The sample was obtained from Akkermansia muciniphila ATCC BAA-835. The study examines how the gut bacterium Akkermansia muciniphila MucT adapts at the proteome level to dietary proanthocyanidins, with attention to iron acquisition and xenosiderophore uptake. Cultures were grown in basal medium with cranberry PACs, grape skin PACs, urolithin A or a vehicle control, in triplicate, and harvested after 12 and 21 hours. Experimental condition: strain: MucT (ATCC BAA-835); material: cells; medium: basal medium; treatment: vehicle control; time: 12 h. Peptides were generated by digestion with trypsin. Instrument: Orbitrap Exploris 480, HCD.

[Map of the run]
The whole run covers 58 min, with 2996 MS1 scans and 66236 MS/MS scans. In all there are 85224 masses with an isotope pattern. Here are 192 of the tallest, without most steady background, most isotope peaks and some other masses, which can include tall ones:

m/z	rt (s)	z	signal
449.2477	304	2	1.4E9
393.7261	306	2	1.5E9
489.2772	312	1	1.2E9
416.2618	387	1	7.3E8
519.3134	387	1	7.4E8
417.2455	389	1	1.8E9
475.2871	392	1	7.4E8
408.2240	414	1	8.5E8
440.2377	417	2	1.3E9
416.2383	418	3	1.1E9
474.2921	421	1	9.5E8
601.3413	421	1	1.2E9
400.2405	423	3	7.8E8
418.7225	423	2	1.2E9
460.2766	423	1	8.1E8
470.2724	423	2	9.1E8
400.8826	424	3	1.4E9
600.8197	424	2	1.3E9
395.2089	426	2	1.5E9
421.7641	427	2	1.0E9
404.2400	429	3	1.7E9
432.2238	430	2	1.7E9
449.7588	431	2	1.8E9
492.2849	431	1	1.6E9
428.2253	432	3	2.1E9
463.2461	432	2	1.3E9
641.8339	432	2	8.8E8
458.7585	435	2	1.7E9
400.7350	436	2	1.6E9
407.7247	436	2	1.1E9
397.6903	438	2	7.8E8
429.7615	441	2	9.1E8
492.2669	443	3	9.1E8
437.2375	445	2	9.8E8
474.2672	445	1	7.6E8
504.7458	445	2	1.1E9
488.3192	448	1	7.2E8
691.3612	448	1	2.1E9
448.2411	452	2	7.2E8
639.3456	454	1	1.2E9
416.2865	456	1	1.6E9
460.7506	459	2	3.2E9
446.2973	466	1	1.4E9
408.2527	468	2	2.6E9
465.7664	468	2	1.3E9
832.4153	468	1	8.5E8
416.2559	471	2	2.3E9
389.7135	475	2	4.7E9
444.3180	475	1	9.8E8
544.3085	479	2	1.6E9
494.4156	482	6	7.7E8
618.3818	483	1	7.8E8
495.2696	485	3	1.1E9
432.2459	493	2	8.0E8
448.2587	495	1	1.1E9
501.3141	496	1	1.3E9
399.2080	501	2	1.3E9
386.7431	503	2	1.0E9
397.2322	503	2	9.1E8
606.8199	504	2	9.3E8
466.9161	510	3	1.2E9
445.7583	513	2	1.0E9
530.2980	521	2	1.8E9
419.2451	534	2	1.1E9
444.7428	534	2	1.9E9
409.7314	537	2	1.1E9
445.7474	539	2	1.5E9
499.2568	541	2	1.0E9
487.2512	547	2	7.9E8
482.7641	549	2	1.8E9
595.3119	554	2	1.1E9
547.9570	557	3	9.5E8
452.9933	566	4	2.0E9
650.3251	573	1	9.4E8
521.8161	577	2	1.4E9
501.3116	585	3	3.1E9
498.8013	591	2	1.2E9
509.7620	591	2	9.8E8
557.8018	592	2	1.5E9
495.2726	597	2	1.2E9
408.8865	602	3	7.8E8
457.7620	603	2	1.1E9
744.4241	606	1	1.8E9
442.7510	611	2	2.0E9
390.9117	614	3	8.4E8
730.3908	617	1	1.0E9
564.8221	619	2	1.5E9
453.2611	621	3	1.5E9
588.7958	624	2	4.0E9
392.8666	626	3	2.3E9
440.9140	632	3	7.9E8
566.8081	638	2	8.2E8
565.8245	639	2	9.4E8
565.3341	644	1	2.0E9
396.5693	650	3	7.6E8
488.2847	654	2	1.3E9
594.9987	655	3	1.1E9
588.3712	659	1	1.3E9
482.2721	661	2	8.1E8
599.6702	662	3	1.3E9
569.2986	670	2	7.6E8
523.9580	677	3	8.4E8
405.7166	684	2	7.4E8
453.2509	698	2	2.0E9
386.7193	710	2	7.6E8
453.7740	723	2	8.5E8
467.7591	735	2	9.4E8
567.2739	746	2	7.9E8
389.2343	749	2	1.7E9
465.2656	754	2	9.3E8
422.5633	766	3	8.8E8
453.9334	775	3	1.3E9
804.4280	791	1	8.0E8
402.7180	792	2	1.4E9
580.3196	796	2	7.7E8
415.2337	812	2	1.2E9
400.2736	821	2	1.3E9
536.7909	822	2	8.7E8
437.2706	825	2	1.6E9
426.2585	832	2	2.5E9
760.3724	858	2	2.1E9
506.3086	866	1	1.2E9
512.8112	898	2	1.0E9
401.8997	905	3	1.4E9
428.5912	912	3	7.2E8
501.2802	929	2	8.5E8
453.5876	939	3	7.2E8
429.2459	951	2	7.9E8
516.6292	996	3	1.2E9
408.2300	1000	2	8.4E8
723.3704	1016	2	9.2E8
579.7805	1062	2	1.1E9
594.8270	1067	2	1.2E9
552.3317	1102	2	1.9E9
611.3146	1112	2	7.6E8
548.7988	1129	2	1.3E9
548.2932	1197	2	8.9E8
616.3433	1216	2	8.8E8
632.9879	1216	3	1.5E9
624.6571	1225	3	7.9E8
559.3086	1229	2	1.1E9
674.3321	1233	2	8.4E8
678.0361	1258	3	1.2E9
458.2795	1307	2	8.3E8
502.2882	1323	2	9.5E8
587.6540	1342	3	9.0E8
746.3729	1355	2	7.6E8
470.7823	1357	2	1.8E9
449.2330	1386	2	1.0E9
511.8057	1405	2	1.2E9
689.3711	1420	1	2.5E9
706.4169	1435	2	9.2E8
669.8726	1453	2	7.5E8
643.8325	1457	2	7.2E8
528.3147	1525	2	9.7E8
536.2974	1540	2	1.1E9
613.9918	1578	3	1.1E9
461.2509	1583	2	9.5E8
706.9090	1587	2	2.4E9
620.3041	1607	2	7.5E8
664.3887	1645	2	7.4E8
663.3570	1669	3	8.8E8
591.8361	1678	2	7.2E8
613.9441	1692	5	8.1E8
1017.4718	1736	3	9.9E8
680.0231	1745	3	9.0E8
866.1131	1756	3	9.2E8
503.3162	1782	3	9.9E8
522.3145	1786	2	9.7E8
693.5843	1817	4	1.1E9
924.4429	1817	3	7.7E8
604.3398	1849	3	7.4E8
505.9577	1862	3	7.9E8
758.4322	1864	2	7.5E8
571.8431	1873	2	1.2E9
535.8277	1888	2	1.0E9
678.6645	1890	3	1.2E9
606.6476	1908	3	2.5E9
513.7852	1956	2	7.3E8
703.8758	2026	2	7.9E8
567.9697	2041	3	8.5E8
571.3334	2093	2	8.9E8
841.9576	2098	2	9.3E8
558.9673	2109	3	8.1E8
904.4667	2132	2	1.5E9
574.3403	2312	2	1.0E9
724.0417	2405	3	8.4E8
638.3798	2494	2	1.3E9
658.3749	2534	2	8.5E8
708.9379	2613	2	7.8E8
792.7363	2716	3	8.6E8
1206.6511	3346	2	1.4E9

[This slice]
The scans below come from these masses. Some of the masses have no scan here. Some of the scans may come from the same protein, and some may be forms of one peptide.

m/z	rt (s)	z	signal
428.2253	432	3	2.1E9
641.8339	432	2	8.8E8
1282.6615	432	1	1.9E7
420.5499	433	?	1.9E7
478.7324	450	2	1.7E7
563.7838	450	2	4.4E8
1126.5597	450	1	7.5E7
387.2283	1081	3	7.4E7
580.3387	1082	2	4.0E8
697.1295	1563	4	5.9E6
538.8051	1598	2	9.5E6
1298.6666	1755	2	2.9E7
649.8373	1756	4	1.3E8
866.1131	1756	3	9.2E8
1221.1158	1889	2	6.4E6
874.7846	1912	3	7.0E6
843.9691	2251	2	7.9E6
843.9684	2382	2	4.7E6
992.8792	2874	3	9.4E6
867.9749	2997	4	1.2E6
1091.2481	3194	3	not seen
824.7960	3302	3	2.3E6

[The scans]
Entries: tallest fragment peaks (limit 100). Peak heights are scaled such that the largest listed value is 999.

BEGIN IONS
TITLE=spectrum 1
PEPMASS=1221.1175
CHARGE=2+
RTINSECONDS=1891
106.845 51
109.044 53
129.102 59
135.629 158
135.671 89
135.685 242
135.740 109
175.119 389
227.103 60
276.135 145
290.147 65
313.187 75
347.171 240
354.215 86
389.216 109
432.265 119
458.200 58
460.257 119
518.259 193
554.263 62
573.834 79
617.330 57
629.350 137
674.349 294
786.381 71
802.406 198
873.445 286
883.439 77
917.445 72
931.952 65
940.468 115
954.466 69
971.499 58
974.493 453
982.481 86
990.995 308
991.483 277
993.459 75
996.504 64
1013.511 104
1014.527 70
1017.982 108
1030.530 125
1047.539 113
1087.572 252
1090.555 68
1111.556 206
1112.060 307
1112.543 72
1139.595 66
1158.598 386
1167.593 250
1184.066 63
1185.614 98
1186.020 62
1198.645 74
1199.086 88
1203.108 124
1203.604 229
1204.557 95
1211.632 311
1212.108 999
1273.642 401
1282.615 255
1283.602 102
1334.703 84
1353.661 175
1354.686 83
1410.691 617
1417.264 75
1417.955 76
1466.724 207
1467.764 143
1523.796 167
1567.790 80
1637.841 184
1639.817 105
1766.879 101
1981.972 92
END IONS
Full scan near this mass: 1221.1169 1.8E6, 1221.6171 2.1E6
Assignment: AFGAITNQNIHDALTAQGVEVDR isolated at M+1
Estimated confidence: 99%
Other candidates: none in contention
From: Large ribosomal subunit protein bL9 (rplI, B2URE5)
What each peak is: y1 175.119; b3 276.135; y2 290.147; b4 347.171; y3 389.216; a5 432.265; TNQN internal 458.200; b5 460.257; y4 518.259; y5 617.330; y6 674.349; b8-NH3 786.381; y7 802.406; y8 873.445; y16++ 883.439; b9 917.445; y17-NH3++ 931.952; y17++ 940.468; y9 974.493; y18-NH3++ 982.481; y18++ 990.995; b10-NH3 1013.511; b10 1030.530; y19++ 1047.539; y10 1087.572; y21++ 1111.556; y21++ iso1 1112.060; a11 1139.595; y11 1158.598; b11 1167.593; precursor-NH3++ 1212.108; y12 1273.642; b12 1282.615; b13 1353.661; y13 1410.691; b14 1466.724; y14 1523.796; b15 1567.790; y15 1637.841; b17 1766.879

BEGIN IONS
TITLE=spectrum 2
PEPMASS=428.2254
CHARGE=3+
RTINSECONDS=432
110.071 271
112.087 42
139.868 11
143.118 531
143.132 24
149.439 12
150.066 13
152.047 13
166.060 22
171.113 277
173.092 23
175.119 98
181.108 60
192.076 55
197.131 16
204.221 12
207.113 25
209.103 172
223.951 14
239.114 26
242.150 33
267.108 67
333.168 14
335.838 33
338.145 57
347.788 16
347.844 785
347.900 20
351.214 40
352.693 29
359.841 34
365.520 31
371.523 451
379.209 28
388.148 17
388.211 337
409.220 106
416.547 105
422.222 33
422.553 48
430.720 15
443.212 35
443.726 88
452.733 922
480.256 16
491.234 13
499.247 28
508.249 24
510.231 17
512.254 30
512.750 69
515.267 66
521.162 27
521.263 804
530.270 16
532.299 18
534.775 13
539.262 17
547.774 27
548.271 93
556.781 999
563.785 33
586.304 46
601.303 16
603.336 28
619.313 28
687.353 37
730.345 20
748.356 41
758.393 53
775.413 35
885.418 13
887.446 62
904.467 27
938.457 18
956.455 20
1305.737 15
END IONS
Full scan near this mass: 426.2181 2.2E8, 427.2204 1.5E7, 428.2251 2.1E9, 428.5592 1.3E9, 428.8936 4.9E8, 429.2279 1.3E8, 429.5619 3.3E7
Assignment: GLAHEATASNRR
Estimated confidence: 99%
Other candidates: none in contention
From: Large ribosomal subunit protein bL9 (rplI, B2URE5)
What each peak is: immonium H 110.071; immonium R-NH3 112.087; a2 143.118; b2 171.113; AT internal 173.092; y1 175.119; AH-CO internal 181.108; AH internal 209.103; HE-CO internal 239.114; b3 242.150; HE internal 267.108; AHE internal 338.145; y9+++ 347.844; a4 351.214; y6++ 352.693; y10+++ 371.523; b4 379.209; y7++ 388.211; y11+++ 409.220; precursor-H2O+++ 422.222; precursor-NH3+++ 422.553; y8-H2O++ 443.726; y8++ 452.733; a5 480.256; b5 508.249; y9-H2O++ 512.254; y9-NH3++ 512.750; y4-NH3 515.267; y9++ 521.263; y4 532.299; y10-H2O++ 547.774; y10-NH3++ 548.271; y10++ 556.781; y5-NH3 586.304; y5 603.336; y6-NH3 687.353; y7-NH3 758.393; y7 775.413; y8 904.467

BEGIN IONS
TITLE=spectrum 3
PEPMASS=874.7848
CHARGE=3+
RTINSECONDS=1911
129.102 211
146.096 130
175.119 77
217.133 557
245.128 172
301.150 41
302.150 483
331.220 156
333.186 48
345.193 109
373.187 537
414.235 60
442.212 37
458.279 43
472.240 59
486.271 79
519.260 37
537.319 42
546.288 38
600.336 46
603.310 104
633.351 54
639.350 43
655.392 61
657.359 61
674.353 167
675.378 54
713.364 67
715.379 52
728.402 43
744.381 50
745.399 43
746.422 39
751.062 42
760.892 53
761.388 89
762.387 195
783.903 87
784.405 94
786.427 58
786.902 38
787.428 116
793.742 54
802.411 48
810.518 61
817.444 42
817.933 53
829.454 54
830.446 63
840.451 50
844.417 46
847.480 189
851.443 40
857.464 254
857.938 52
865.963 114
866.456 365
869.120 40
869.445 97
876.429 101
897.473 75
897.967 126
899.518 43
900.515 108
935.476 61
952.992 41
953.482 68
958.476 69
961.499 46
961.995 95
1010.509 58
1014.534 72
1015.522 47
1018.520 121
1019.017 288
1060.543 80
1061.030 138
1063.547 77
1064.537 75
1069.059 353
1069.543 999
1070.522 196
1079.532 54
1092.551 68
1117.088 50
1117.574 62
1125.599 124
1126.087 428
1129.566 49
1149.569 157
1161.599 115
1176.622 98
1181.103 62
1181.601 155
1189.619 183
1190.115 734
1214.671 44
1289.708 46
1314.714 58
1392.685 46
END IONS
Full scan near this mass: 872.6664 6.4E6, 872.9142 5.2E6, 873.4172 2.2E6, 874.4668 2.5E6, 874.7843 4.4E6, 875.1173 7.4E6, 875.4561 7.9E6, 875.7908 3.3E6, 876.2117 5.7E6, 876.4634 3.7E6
Assignment: (+26.02)-AFGAITNQNIHDALTAQGVEVDRR
Estimated confidence: 90%
Other candidates: none in contention
From: Large ribosomal subunit protein bL9 (rplI, B2URE5)
What each peak is: y1 175.119; a2 217.133; b2 245.128; TAQ internal 301.150; b3 302.150; y2 331.220; a4 345.193; b4 373.187; LTAQ internal 414.235; a5 458.279; b5 486.271; y5 674.353; y13++ 715.379; y14++ 783.903; y14++ iso1 784.405; y7 830.446; y15++ 840.451; precursor-NH3+++ 869.120; y16++ 897.473; y16++ iso1 897.967; y17-NH3++ 952.992; y17++ 961.499; y17++ iso1 961.995; y18++ 1018.520; y18++ iso1 1019.017; y19-NH3++ 1060.543; y20++ 1125.599; y22-NH3++ 1181.103; y22-NH3++ iso1 1181.601; y22++ 1189.619; y12 1314.714

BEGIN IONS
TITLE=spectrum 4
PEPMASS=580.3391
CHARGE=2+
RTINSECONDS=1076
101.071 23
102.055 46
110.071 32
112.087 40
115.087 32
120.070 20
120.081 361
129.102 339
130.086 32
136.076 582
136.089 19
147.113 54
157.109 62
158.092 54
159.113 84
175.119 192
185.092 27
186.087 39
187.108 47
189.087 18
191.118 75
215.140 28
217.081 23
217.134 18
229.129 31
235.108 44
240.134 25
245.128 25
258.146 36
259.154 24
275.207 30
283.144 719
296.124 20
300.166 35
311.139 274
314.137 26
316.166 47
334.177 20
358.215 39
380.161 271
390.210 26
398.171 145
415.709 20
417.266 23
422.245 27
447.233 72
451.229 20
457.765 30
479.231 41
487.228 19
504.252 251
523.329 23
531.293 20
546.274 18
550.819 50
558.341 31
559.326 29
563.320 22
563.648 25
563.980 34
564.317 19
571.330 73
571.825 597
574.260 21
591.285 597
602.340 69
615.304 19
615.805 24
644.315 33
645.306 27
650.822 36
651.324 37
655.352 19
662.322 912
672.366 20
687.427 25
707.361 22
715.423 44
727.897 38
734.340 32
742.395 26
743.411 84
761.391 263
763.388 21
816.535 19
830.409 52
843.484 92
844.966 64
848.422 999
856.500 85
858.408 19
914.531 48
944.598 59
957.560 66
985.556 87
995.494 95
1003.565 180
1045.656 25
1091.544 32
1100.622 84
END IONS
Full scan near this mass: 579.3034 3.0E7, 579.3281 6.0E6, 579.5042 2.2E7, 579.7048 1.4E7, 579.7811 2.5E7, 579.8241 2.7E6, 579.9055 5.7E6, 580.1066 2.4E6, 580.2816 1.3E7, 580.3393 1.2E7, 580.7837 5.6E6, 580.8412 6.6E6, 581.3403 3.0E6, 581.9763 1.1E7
Assignment: RFIANLQAAR
Estimated confidence: 99%
Other candidates: none in contention
From: Large ribosomal subunit protein bL9 (rplI, B2URE5)
What each peak is: immonium Q 101.071; immonium R-NH3 112.087; immonium F 120.081; y1-H2O 157.109; y1-NH3 158.092; y1 175.119; y2-NH3 229.129; y3-NH3 300.166; b6++ 358.215; b3 417.266; b7++ 422.245; b8++ 457.765; y5 558.341; precursor-H2O++ 571.330; precursor-NH3++ 571.825; b5 602.340; y6-NH3 655.352; a6 687.427; b6 715.423; y7 743.411; b7 843.484; y8 856.500; a9 957.560; b9 985.556; y9 1003.565
Probably co-isolated: YFSVASGGGTGR [z=2] - b2 311.139; y4 390.210; b3 398.171; y5 447.233; y6 504.252; y7 591.285; y8 662.322; y9 761.391; y10 848.422; y11 995.494

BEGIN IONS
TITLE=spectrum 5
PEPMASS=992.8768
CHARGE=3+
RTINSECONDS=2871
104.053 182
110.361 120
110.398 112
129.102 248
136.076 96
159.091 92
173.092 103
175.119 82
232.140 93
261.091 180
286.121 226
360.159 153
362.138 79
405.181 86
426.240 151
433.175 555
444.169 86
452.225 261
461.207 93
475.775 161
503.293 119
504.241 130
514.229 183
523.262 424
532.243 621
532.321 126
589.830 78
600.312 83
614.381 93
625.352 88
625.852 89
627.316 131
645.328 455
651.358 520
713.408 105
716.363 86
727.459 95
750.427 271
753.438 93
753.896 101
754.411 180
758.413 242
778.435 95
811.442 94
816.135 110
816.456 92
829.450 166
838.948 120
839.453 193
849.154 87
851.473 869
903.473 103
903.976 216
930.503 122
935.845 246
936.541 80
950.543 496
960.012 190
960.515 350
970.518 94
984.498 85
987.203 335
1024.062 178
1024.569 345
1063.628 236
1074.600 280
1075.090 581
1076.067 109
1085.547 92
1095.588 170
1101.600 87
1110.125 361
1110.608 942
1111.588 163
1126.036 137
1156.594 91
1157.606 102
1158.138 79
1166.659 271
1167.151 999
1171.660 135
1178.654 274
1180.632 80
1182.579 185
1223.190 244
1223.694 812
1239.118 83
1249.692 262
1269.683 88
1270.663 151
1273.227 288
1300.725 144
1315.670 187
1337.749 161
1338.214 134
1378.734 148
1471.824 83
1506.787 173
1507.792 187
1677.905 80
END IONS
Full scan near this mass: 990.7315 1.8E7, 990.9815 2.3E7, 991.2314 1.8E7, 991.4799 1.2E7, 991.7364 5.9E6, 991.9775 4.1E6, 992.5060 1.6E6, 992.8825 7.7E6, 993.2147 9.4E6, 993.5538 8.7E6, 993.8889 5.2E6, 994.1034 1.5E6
Assignment: ATMEVILATKIEGLGAEADLVTVKAGYGR
Estimated confidence: 99%
Other candidates: none in contention
From: Large ribosomal subunit protein bL9 (rplI, B2URE5)
What each peak is: immonium M 104.053; immonium Y 136.076; b2 173.092; y1 175.119; y2 232.140; ME internal 261.091; b3-H2O 286.121; MEV internal 360.159; TME internal 362.138; a4 405.181; y8++ 426.240; b4 433.175; y4 452.225; TMEV internal 461.207; y9++ 475.775; b5-H2O 514.229; y5 523.262; b5 532.243; y10++ 532.321; y11++ 589.830; y12++ 625.352; y12++ iso1 625.852; b6-H2O 627.316; b6 645.328; y6 651.358; y7 750.427; y15++ 753.896; b7 758.413; b8-H2O 811.442; b8 829.450; y17++ 838.948; y17++ iso1 839.453; y8 851.473; y18++ 903.473; y18++ iso1 903.976; b9 930.503; y9 950.543; y19++ 960.012; y19++ iso1 960.515; precursor-NH3+++ 987.203; y20++ 1024.062; y20++ iso1 1024.569; y10 1063.628; y22-NH3++ 1101.600; y23-NH3++ 1158.138; y11 1178.654; y24++ 1223.190; y12 1249.692; b12 1300.725; y13 1378.734; y15 1506.787; y15 iso1 1507.792
Probably co-isolated: KSVWILGGDGWAYDIGYGGLDHILASGR [z=3] - y5 503.293; y7 753.438; y11 1095.588; b12 1270.663; y13 1315.670

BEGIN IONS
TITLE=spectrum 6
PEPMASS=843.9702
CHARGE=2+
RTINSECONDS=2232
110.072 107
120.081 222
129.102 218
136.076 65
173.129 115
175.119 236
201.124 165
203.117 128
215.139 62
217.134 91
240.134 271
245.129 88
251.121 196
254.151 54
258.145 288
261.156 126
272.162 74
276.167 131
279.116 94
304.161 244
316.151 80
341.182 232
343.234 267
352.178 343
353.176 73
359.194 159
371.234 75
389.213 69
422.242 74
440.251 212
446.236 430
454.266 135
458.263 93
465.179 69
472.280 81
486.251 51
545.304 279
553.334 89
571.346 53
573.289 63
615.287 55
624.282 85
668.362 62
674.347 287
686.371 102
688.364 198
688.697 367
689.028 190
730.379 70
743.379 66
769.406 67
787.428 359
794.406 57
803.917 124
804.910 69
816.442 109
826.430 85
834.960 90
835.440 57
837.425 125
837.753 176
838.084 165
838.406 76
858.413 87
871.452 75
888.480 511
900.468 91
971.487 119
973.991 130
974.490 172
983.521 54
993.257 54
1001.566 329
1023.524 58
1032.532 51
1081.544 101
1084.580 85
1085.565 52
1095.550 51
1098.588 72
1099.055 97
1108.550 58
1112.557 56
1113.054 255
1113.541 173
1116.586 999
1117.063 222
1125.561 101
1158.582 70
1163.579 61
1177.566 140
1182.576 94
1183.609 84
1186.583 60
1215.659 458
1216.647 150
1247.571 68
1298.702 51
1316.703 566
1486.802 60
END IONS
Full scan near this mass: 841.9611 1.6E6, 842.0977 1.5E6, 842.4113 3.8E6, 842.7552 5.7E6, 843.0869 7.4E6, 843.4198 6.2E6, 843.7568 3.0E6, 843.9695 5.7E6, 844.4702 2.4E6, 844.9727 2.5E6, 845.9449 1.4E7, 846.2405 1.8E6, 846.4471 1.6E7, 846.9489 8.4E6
Assignment: ISGLTVDLTLEVGQGGK
Estimated confidence: 99%
Other candidates: none in contention
From: Large ribosomal subunit protein bL9 (rplI, B2URE5)
What each peak is: y1-H2O 129.102; a2 173.129; b2 201.124; LT internal 215.139; b3-H2O 240.134; GLT-H2O internal 254.151; b3 258.145; y3 261.156; GLT internal 272.162; TVD internal 316.151; a4 343.234; SGLT internal 359.194; b4 371.234; y4 389.213; y5 446.236; b5-H2O 454.266; b5 472.280; y6 545.304; b6-H2O 553.334; b6 571.346; b7-H2O 668.362; y7 674.347; b7 686.371; y8 787.428; precursor-H2O++ 834.960; y9-NH3 871.452; y9 888.480; y10 1001.566; y11-H2O 1098.588; y11 1116.586; y12 1215.659; y13 1316.703; y15 1486.802

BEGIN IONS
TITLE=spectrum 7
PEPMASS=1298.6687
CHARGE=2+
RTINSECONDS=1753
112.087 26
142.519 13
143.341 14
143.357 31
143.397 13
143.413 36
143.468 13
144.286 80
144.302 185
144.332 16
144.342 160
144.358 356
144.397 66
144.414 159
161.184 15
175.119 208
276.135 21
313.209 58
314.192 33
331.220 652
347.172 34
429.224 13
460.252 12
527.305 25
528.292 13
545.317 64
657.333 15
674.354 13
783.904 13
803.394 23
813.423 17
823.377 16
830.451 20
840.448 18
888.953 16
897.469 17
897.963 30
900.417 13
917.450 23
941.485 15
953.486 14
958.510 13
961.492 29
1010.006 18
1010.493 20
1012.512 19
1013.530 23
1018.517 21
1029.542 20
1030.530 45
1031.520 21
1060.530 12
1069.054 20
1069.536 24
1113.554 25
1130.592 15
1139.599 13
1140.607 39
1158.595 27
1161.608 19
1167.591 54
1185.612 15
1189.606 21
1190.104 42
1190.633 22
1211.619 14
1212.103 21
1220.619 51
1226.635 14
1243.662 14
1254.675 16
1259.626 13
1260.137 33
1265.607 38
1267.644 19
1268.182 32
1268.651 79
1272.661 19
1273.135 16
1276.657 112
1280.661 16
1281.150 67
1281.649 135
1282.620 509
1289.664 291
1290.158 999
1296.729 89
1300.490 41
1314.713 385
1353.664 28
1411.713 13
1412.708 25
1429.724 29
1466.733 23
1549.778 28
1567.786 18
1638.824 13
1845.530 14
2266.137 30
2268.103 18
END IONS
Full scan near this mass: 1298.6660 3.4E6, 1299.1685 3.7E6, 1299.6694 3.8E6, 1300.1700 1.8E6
Relative to scan 3, the neutral mass is about 26.01 Da lighter. Shared peaks include that scan's y7, y12, y14++, y15++, y16++, y17++, y18++ and y22++. Shifted by that mass: scan 3's b3 to 276.135, b4 to 347.172, b5 to 460.252.
Assignment: AFGAITNQNIHDALTAQGVEVDRR
Estimated confidence: 99%
Other candidates: none in contention
From: Large ribosomal subunit protein bL9 (rplI, B2URE5)
What each peak is: immonium R-NH3 112.087; y1 175.119; b3 276.135; y2-H2O 313.209; y2-NH3 314.192; y2 331.220; b4 347.172; y3-NH3 429.224; b5 460.252; y4-H2O 527.305; y4-NH3 528.292; y4 545.317; b7-H2O 657.333; y5 674.354; y14++ 783.904; b8 803.394; y7-NH3 813.423; y7 830.451; y15++ 840.448; y16-NH3++ 888.953; y16++ 897.469; b9-NH3 900.417; b9 917.450; y8-NH3 941.485; b19-NH3++ 953.486; y8 958.510; y17++ 961.492; y18-NH3++ 1010.006; b10-H2O 1012.512; y18++ 1018.517; y9 1029.542; b10 1030.530; y19-NH3++ 1060.530; y19++ 1069.054; y10-NH3 1113.554; y10 1130.592; a11 1139.599; b11 1167.591; y22++ 1189.606; y22++ iso1 1190.104; b23++ 1211.619; y11-NH3 1226.635; y11 1243.662; b12-NH3 1265.607; b12 1282.620; precursor-H2O++ 1289.664; precursor-NH3++ 1290.158; y12 1314.713; b13 1353.664; y13-H2O 1411.713; y13-NH3 1412.708; y13 1429.724; b14 1466.733; b15-H2O 1549.778; b15 1567.786; b16 1638.824; b22 2266.137

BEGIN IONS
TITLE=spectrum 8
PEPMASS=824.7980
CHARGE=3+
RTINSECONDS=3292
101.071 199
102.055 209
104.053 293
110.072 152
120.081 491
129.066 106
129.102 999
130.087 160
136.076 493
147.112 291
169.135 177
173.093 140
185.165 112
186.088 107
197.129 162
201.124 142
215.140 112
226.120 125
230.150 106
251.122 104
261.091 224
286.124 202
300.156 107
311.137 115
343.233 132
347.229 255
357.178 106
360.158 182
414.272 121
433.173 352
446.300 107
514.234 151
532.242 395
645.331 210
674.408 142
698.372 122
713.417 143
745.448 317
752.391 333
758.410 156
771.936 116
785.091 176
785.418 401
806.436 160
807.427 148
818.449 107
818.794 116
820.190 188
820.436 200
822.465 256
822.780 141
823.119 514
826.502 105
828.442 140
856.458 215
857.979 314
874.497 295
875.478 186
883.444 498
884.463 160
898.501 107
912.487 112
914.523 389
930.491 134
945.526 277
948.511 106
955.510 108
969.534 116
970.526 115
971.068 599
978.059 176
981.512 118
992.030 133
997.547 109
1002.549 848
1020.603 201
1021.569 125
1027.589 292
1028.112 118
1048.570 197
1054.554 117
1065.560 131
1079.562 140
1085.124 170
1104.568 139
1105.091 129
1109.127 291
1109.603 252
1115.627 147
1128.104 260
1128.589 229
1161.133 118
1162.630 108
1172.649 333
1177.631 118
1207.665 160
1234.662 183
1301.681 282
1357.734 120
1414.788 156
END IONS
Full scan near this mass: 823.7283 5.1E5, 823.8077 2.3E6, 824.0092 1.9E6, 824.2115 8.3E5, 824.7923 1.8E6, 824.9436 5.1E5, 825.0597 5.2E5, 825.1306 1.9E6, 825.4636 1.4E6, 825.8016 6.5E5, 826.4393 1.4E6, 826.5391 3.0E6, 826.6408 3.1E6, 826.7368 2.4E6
Against scan 5, this peptide measures about 504.24 Da lighter. Shared peaks include that scan's b2, b4, b5, b6, b7 and b9. Shifted by that mass: scan 5's y8 to 347.229 (y3 here), y9 to 446.300 (y4 here), y11 to 674.408 (y6 here), y12 to 745.448 (y7 here), y13 to 874.497 (y8 here).
Assignment: ATMEVILATKIEGLGAEADLVTVK
Estimated confidence: 90%
Other candidates: none in contention
From: Large ribosomal subunit protein bL9 (rplI, B2URE5)
What each peak is: GA-CO internal 101.071; immonium E 102.055; immonium M 104.053; GA internal 129.066; y1-H2O 129.102; y1-NH3 130.087; y1 147.112; b2 173.093; VT internal 201.124; y4-NH3++ 215.140; TK internal 230.150; ME internal 261.091; b3-H2O 286.124; IEG internal 300.156; TKI internal 343.233; y3 347.229; EGLG internal 357.178; MEV internal 360.158; LATK internal 414.272; b4 433.173; y4 446.300; b5-H2O 514.234; b5 532.242; b6 645.331; y6 674.408; y7 745.448; b7 758.410; y15++ 771.936; precursor-H2O+++ 818.794; y16++ 822.465; y17++ 857.979; y8 874.497; b9-H2O 912.487; y18++ 914.523; b9 930.491; y9 945.526; b19-H2O++ 948.511; y19++ 971.068; y10 1002.549; y20++ 1020.603; b21-H2O++ 1054.554; y21++ 1085.124; b22-H2O++ 1105.091; y11 1115.627; y12 1172.649; y13 1301.681; b13 1357.734; y14 1414.788

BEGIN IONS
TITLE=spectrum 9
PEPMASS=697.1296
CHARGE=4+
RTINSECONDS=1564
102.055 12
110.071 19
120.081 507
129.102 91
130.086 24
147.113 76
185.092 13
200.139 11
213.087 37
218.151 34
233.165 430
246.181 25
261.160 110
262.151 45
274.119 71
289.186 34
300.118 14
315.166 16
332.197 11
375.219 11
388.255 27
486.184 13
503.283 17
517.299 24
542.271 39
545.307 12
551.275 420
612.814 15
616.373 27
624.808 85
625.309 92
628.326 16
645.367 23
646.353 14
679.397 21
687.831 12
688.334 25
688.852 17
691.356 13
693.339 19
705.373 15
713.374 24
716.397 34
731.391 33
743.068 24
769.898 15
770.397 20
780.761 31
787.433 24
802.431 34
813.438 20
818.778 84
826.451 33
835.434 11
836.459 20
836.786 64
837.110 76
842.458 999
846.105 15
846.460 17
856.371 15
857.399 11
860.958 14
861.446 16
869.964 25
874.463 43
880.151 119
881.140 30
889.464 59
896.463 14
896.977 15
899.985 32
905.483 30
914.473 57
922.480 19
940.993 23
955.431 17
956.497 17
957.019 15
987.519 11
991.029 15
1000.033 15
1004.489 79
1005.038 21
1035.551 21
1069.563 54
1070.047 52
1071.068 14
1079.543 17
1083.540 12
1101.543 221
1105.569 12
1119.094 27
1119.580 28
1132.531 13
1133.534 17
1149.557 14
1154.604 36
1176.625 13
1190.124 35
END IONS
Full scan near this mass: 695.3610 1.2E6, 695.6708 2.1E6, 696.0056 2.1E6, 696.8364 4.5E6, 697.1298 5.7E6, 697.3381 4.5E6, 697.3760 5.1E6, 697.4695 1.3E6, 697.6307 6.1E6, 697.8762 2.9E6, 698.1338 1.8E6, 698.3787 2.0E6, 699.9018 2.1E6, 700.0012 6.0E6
Assignment: FIANLQAARAKREAEELSAAQEVAAK
Estimated confidence: 99%
Other candidates: none in contention
From: Large ribosomal subunit protein bL9 (rplI, B2URE5)
What each peak is: immonium E 102.055; immonium F 120.081; y1-H2O 129.102; y1-NH3 130.086; y1 147.113; y2-H2O 200.139; y2 218.151; a2 233.165; b2 261.160; y3 289.186; b3 332.197; y4 388.255; y5 517.299; y6-NH3 628.326; y6 645.367; y7 716.397; y21+++ 743.068; y8-NH3 770.397; y22+++ 780.761; y8 787.433; y23+++ 818.778; b15-H2O++ 826.451; y24+++ 842.458; y9 874.463; y25+++ 880.151; b16++ 899.985; b18-H2O++ 991.029; b18++ 1000.033; b19++ 1035.551; b20++ 1071.068; y21-NH3++ 1105.569
Probably co-isolated: GSFPDSADLQEVK [z=2] - y2 246.181; y4 503.283; y6 731.391; y7 802.431; y8 889.464; y9 1004.489; y10 1101.543

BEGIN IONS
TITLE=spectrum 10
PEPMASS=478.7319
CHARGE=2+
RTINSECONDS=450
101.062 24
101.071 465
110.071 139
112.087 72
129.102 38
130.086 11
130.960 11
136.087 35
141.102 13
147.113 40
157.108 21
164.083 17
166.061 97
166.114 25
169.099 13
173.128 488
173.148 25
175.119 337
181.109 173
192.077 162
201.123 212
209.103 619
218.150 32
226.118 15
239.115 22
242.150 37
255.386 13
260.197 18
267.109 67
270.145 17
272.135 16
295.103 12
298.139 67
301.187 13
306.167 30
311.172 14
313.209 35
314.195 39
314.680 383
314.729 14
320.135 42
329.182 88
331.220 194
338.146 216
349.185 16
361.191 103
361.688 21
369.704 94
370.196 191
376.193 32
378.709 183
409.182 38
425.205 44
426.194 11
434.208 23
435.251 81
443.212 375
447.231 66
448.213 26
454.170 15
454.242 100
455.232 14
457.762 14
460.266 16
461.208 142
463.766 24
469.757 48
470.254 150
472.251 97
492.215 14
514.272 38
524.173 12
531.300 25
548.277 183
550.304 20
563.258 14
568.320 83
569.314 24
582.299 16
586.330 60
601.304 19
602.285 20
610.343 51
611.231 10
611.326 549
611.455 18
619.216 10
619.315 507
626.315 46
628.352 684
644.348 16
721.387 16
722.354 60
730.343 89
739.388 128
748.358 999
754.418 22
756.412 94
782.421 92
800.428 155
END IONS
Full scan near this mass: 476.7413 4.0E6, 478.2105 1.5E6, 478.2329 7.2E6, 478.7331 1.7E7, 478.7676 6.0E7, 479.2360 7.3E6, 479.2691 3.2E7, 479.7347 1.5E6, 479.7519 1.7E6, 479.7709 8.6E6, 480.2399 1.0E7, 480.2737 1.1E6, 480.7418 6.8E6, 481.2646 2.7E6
Assignment: AHEATASNR
Estimated confidence: 99%
Other candidates: none in contention
From: Large ribosomal subunit protein bL9 (rplI, B2URE5)
What each peak is: immonium H 110.071; immonium R-NH3 112.087; y1-H2O 157.108; y1 175.119; a2 181.109; b2 209.103; y2-NH3 272.135; b3-H2O 320.135; b3 338.146; y3 376.193; b4 409.182; y8-H2O++ 434.208; y8++ 443.212; y4 447.231; b5-H2O 492.215; y5 548.277; b6-H2O 563.258; y6-H2O 601.304; y6-NH3 602.285; y6 619.315; y7-H2O 730.343; y7 748.358

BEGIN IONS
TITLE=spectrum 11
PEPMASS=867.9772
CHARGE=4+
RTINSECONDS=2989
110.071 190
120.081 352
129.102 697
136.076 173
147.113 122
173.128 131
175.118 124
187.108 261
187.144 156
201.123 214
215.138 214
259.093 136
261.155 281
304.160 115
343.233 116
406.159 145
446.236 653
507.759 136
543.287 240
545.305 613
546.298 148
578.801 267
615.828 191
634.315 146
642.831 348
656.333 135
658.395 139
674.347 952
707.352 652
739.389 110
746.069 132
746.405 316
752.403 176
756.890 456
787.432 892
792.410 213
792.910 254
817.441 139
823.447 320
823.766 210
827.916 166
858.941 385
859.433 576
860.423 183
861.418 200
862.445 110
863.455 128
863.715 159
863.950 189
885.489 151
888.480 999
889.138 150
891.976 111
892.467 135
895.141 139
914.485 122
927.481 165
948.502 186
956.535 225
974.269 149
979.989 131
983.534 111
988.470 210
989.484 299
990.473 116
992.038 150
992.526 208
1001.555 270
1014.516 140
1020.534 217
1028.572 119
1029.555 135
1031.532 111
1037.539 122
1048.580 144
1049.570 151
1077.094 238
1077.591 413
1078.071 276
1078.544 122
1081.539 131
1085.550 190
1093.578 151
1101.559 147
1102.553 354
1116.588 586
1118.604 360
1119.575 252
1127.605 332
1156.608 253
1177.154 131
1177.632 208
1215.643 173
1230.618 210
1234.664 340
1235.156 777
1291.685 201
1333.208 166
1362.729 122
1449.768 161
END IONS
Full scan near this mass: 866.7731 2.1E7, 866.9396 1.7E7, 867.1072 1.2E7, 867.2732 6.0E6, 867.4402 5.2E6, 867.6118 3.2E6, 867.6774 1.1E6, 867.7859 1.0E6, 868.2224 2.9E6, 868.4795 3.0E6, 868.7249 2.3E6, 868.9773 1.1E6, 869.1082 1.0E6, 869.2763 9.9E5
Compared with scan 6, the neutral mass is about 1781.95 Da heavier. Shared peaks include that scan's y5, y6, y7, y8, y9, y10, y11 and y12.
Assignment: AKREAEELSAAQEVAAKISGLTVDLTLEVGQGGK
Estimated confidence: 90%
Other candidates: none in contention
From: Large ribosomal subunit protein bL9 (rplI, B2URE5)
What each peak is: y1-H2O 129.102; y1 147.113; LS-CO internal 173.128; y2-NH3 187.108; LT-CO internal 187.144; LS internal 201.123; LT internal 215.138; EE internal 259.093; y3 261.155; y5 446.236; b9++ 507.759; b10++ 543.287; y6 545.305; b11++ 578.801; b12-NH3++ 634.315; b12++ 642.831; y7-H2O 656.333; y7 674.347; b13++ 707.352; b14++ 756.890; y8 787.432; b15++ 792.410; b15++ iso1 792.910; b24+++ 823.447; b16++ 827.916; precursor-H2O++++ 863.455; precursor-NH3++++ 863.715; y9 888.480; b17++ 891.976; b8 927.481; b18++ 948.502; y10-H2O 983.534; b19++ 992.038; y10 1001.555; b9 1014.516; b20++ 1020.534; y21++ 1028.572; b21++ 1077.094; b21++ iso1 1077.591; b10 1085.550; y11 1116.588; b22-H2O++ 1118.604; b22++ 1127.605; b11 1156.608; b23++ 1177.154; y12 1215.643; b24++ 1234.664; b24++ iso1 1235.156; b26-NH3++ 1333.208

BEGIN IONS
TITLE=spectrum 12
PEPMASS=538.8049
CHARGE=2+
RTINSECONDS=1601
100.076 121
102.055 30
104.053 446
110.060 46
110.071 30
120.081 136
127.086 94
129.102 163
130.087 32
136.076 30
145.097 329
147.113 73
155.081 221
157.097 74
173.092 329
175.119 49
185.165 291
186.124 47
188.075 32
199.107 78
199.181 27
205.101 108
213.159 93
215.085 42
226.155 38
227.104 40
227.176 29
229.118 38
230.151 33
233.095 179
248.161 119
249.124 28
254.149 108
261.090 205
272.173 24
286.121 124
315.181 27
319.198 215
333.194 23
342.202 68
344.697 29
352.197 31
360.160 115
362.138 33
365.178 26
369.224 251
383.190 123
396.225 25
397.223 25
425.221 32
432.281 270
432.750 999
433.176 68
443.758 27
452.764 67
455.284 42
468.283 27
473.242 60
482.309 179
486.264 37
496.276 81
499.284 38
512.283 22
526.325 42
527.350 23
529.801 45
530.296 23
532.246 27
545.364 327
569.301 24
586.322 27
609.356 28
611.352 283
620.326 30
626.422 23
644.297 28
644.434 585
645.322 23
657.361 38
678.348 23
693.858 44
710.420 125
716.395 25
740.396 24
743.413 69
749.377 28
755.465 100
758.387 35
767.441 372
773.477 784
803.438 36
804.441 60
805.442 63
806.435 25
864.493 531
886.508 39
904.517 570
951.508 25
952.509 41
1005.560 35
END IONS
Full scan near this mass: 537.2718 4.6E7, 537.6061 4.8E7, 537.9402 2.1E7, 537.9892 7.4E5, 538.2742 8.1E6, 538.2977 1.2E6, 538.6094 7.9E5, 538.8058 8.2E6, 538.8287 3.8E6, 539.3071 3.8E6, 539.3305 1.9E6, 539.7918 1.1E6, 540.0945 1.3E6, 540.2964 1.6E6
Compared with scan 8, this peptide measures about 1395.78 Da lighter. The peaks in common include that scan's b2, b4, b5, b6 and y1.
Assignment: ATMEVILATK
Estimated confidence: 99%
Other candidates: none in contention
From: Large ribosomal subunit protein bL9 (rplI, B2URE5)
What each peak is: immonium E 102.055; immonium M 104.053; y1-H2O 129.102; y1-NH3 130.087; a2 145.097; y1 147.113; b2-H2O 155.081; b2 173.092; IL-CO internal 199.181; TM-CO internal 205.101; TM-H2O internal 215.085; IL internal 227.176; EV internal 229.118; y2-H2O 230.151; TM internal 233.095; y2 248.161; ME internal 261.090; b3-H2O 286.121; y3 319.198; EVI internal 342.202; MEV internal 360.160; TME internal 362.138; y4 432.281; b4 433.176; y8-H2O++ 443.758; y8++ 452.764; EVIL internal 455.284; MEVI internal 473.242; y5-H2O 527.350; precursor-H2O++ 529.801; precursor-NH3++ 530.296; b5 532.246; y5 545.364; y6-H2O 626.422; y6 644.434; b6 645.322; b7-H2O 740.396; y7-H2O 755.465; y7 773.477; y8-H2O 886.508; y8 904.517; y9 1005.560
Probably co-isolated: VIPGVELPPR [z=2] - y1 175.119; b2 213.159; y2 272.173; y3 369.224; y4 482.309; y5 611.352; y6 710.420; y7 767.441; y8 864.493

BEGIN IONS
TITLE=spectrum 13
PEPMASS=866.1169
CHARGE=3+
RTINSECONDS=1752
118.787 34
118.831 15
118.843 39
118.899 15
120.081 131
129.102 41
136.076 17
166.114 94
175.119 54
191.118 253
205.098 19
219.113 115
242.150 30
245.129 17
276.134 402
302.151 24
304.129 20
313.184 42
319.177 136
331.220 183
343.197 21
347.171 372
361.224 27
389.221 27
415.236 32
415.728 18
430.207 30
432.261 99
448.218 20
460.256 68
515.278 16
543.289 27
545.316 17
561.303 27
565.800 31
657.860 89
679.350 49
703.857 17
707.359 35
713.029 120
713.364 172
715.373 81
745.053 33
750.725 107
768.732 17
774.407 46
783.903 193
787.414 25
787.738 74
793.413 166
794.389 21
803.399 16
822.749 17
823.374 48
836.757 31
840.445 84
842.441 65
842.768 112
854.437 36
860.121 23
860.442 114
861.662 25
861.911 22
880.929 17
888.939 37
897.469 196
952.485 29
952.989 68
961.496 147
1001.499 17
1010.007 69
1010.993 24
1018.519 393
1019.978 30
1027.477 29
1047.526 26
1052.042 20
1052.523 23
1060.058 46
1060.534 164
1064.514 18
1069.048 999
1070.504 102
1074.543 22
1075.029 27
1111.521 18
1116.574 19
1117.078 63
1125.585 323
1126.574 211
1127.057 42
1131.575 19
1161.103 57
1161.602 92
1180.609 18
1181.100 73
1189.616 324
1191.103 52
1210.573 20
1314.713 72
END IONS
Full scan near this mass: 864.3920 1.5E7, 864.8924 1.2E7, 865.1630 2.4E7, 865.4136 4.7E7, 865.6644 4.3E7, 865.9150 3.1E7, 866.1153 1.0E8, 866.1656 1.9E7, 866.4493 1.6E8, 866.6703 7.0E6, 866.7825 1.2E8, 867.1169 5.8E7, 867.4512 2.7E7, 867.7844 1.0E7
The same neutral mass as scan 7, at another charge and at about the same time. Shared peaks include that scan's y12, y14++, y15++, y16++, y17++, y18++, y19++ and y22++.
Assignment: AFGAITNQNIHDALTAQGVEVDRR
Estimated confidence: 99%
Other candidates: none in contention
From: Large ribosomal subunit protein bL9 (rplI, B2URE5)
What each peak is: immonium F 120.081; y2++ 166.114; y1 175.119; a2 191.118; FG internal 205.098; b2 219.113; GAI internal 242.150; b3 276.134; a4 319.177; y2 331.220; GAIT internal 343.197; b4 347.171; FGAI internal 389.221; y7++ 415.728; a5 432.261; b5 460.256; y9++ 515.278; b6-H2O 543.289; y4 545.316; b6 561.303; y10++ 565.800; y12++ 657.860; y13++ 715.373; y21+++ 774.407; y14++ 783.903; y22+++ 793.413; b8 803.399; y15++ 840.445; precursor-NH3+++ 860.442; y16++ 897.469; y17-H2O++ 952.485; b19-H2O++ 952.989; y17++ 961.496; y18-NH3++ 1010.007; y18++ 1018.519; y19-NH3++ 1060.534; y19++ 1069.048; y20-H2O++ 1116.574; y20-NH3++ 1117.078; y20++ 1125.585; y21++ 1161.103; y21++ iso1 1161.602; y22-H2O++ 1180.609; y22-NH3++ 1181.100; y22++ 1189.616; y12 1314.713

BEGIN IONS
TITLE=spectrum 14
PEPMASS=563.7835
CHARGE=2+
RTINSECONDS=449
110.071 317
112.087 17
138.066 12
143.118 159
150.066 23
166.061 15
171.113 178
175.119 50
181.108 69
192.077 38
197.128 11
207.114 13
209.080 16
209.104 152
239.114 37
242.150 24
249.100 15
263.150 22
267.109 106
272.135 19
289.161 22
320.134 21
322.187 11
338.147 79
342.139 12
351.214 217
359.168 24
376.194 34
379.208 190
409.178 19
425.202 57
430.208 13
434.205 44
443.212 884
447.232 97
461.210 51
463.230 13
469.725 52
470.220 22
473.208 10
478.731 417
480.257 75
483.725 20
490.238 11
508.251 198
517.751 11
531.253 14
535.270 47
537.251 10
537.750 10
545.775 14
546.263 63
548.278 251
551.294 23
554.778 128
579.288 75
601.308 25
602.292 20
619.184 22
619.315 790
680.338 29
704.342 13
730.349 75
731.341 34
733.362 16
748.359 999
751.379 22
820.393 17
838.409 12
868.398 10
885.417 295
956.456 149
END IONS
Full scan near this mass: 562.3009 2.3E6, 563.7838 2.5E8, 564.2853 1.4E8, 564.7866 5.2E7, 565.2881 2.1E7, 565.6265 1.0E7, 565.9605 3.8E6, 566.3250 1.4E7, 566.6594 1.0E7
Compared with scan 2, the neutral mass is about 156.10 Da lighter. Recurring here: scan 2's b2, b3, b4, b5 and y1. Moved by the same mass, divided by the ion's charge: that scan's y4 to 376.194 (y3 here), y5 to 447.232 (y4 here), y7 to 619.315 (y6 here), y8 to 748.359 (y7 here), y9++ to 443.212 (y8++ here).
Assignment: GLAHEATASNR
Estimated confidence: 99%
Other candidates: none in contention
From: Large ribosomal subunit protein bL9 (rplI, B2URE5)
What each peak is: immonium H 110.071; immonium R-NH3 112.087; a2 143.118; b2 171.113; y1 175.119; AH-CO internal 181.108; AH internal 209.104; HE-CO internal 239.114; b3 242.150; HE-H2O internal 249.100; HE internal 267.109; y2-NH3 272.135; y2 289.161; AHE-H2O internal 320.134; LAH internal 322.187; AHE internal 338.147; a4 351.214; y3-NH3 359.168; y3 376.194; b4 379.208; y4-NH3 430.208; y8-H2O++ 434.205; y8++ 443.212; y4 447.232; y9-H2O++ 469.725; y9-NH3++ 470.220; y9++ 478.731; a5 480.257; b5-H2O 490.238; b5 508.251; y5-NH3 531.253; y10++ 535.270; y5 548.278; a6 551.294; precursor-H2O++ 554.778; b6 579.288; y6-H2O 601.308; y6-NH3 602.292; y6 619.315; b7 680.338; y7-H2O 730.349; b8-H2O 733.362; y7 748.359; b8 751.379; b9-H2O 820.393; b9 838.409; y8-NH3 868.398; y8 885.417; y9 956.456

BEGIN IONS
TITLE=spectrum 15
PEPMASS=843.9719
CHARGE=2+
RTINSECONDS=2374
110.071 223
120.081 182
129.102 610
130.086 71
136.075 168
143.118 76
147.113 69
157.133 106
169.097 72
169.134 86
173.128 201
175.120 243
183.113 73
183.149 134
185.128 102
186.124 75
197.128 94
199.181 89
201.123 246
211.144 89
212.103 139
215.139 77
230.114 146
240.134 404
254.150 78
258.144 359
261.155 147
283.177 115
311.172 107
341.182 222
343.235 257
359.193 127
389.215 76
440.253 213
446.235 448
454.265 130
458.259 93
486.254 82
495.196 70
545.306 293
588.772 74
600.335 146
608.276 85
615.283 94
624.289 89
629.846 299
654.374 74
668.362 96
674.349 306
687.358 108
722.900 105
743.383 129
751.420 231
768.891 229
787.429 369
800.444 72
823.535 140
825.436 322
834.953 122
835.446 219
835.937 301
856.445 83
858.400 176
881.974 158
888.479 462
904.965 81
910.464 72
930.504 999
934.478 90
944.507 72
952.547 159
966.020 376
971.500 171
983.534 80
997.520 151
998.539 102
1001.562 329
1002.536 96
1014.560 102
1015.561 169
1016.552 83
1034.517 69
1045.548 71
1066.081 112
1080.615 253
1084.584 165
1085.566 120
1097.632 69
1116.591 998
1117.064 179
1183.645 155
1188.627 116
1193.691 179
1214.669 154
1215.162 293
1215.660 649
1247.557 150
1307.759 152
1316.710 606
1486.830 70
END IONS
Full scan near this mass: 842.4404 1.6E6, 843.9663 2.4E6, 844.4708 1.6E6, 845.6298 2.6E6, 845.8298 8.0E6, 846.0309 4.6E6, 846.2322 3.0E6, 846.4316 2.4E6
The same precursor as scan 6, but 2 min later. Recurring here: scan 6's y7, y8, y9, y10, y11, y12, y13 and y15.
Assignment: ISGLTVDLTLEVGQGGK
Estimated confidence: 99%
Other candidates: none in contention
From: Large ribosomal subunit protein bL9 (rplI, B2URE5)
What each peak is: y1-H2O 129.102; y1-NH3 130.086; y1 147.113; a2 173.128; b2-H2O 183.113; y2-H2O 186.124; b2 201.123; b3-H2O 240.134; b3 258.144; y3 261.155; SGLT internal 359.193; y4 389.215; y5 446.235; b5-H2O 454.265; y6 545.306; b7-H2O 668.362; y7 674.349; y8 787.429; precursor-H2O++ 834.953; precursor-NH3++ 835.446; y9 888.479; y10 1001.562; y11 1116.591; y12 1215.660; y13 1316.710; y15 1486.830

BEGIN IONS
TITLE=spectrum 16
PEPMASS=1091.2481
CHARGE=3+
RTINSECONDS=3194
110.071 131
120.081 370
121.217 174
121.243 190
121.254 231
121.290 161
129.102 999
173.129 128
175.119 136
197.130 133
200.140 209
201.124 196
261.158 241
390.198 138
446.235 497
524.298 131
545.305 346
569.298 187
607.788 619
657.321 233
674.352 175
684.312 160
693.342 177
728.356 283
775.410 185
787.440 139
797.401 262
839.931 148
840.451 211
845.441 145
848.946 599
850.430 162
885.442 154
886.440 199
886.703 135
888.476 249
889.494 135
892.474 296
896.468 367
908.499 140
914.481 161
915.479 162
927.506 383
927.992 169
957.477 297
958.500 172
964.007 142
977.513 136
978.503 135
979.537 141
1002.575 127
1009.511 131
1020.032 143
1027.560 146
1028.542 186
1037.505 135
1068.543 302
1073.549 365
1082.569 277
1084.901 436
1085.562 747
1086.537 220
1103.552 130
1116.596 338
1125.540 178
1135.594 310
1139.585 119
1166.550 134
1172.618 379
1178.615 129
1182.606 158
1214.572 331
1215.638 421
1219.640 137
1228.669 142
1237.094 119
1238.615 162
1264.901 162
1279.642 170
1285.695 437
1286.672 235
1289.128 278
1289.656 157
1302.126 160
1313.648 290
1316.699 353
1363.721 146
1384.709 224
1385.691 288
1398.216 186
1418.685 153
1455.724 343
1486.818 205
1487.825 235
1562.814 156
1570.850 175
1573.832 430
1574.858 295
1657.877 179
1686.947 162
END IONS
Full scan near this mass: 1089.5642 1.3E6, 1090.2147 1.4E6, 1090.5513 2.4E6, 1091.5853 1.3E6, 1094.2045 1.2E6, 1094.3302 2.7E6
Assignment: REAEELSAAQEVAAKISGLTVDLTLEVGQGGK isolated at M+2
Estimated confidence: 99%
Other candidates: none in contention
From: Large ribosomal subunit protein bL9 (rplI, B2URE5)
What each peak is: y1-H2O 129.102; y3 261.158; y5 446.235; y6 545.305; b11++ 607.788; b12++ 657.321; y7 674.352; b13-NH3++ 684.312; b6 728.356; y8 787.440; b16-H2O++ 839.931; b16++ 848.946; b8 886.440; y9 888.476; b17++ 892.474; b9 957.477; b19++ 977.513; precursor-NH3+++ 1084.901; y11 1116.596; b23-H2O++ 1182.606; b11 1214.572; y12 1215.638; y25-NH3++ 1219.640; b12 1313.648; y13 1316.699; b14 1455.724; y15 1486.818; y15 iso1 1487.825; y16 1573.832; y17 1686.947

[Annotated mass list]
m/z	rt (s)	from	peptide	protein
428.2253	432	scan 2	GLAHEATASNRR	rplI
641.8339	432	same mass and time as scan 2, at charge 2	GLAHEATASNRR	rplI
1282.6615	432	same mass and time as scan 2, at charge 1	GLAHEATASNRR	rplI
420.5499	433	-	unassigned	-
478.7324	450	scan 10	AHEATASNR	rplI
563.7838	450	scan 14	GLAHEATASNR	rplI
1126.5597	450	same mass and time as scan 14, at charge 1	GLAHEATASNR	rplI
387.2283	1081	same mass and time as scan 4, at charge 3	RFIANLQAAR	rplI
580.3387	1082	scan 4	RFIANLQAAR	rplI
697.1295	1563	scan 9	FIANLQAARAKREAEELSAAQEVAAK	rplI
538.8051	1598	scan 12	ATMEVILATK	rplI
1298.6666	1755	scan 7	AFGAITNQNIHDALTAQGVEVDRR	rplI
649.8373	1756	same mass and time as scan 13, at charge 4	AFGAITNQNIHDALTAQGVEVDRR	rplI
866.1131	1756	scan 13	AFGAITNQNIHDALTAQGVEVDRR	rplI
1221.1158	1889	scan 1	AFGAITNQNIHDALTAQGVEVDR isolated at M+1	rplI
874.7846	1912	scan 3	(+26.02)-AFGAITNQNIHDALTAQGVEVDRR	rplI
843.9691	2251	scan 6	ISGLTVDLTLEVGQGGK	rplI
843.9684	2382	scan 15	ISGLTVDLTLEVGQGGK	rplI
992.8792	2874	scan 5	ATMEVILATKIEGLGAEADLVTVKAGYGR	rplI
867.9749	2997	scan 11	AKREAEELSAAQEVAAKISGLTVDLTLEVGQGGK	rplI
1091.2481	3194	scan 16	REAEELSAAQEVAAKISGLTVDLTLEVGQGGK isolated at M+2	rplI
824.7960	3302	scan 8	ATMEVILATKIEGLGAEADLVTVK	rplI

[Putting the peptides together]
- Scans 1, 2, 3, 4, 5, 6, 7, 8, 9, 10, 11, 12, 13, 14, 15 and 16: 13 peptides of Large ribosomal subunit protein bL9 (rplI, B2URE5). These scans cover residues 2-30 and 37-115 of its 151 residues.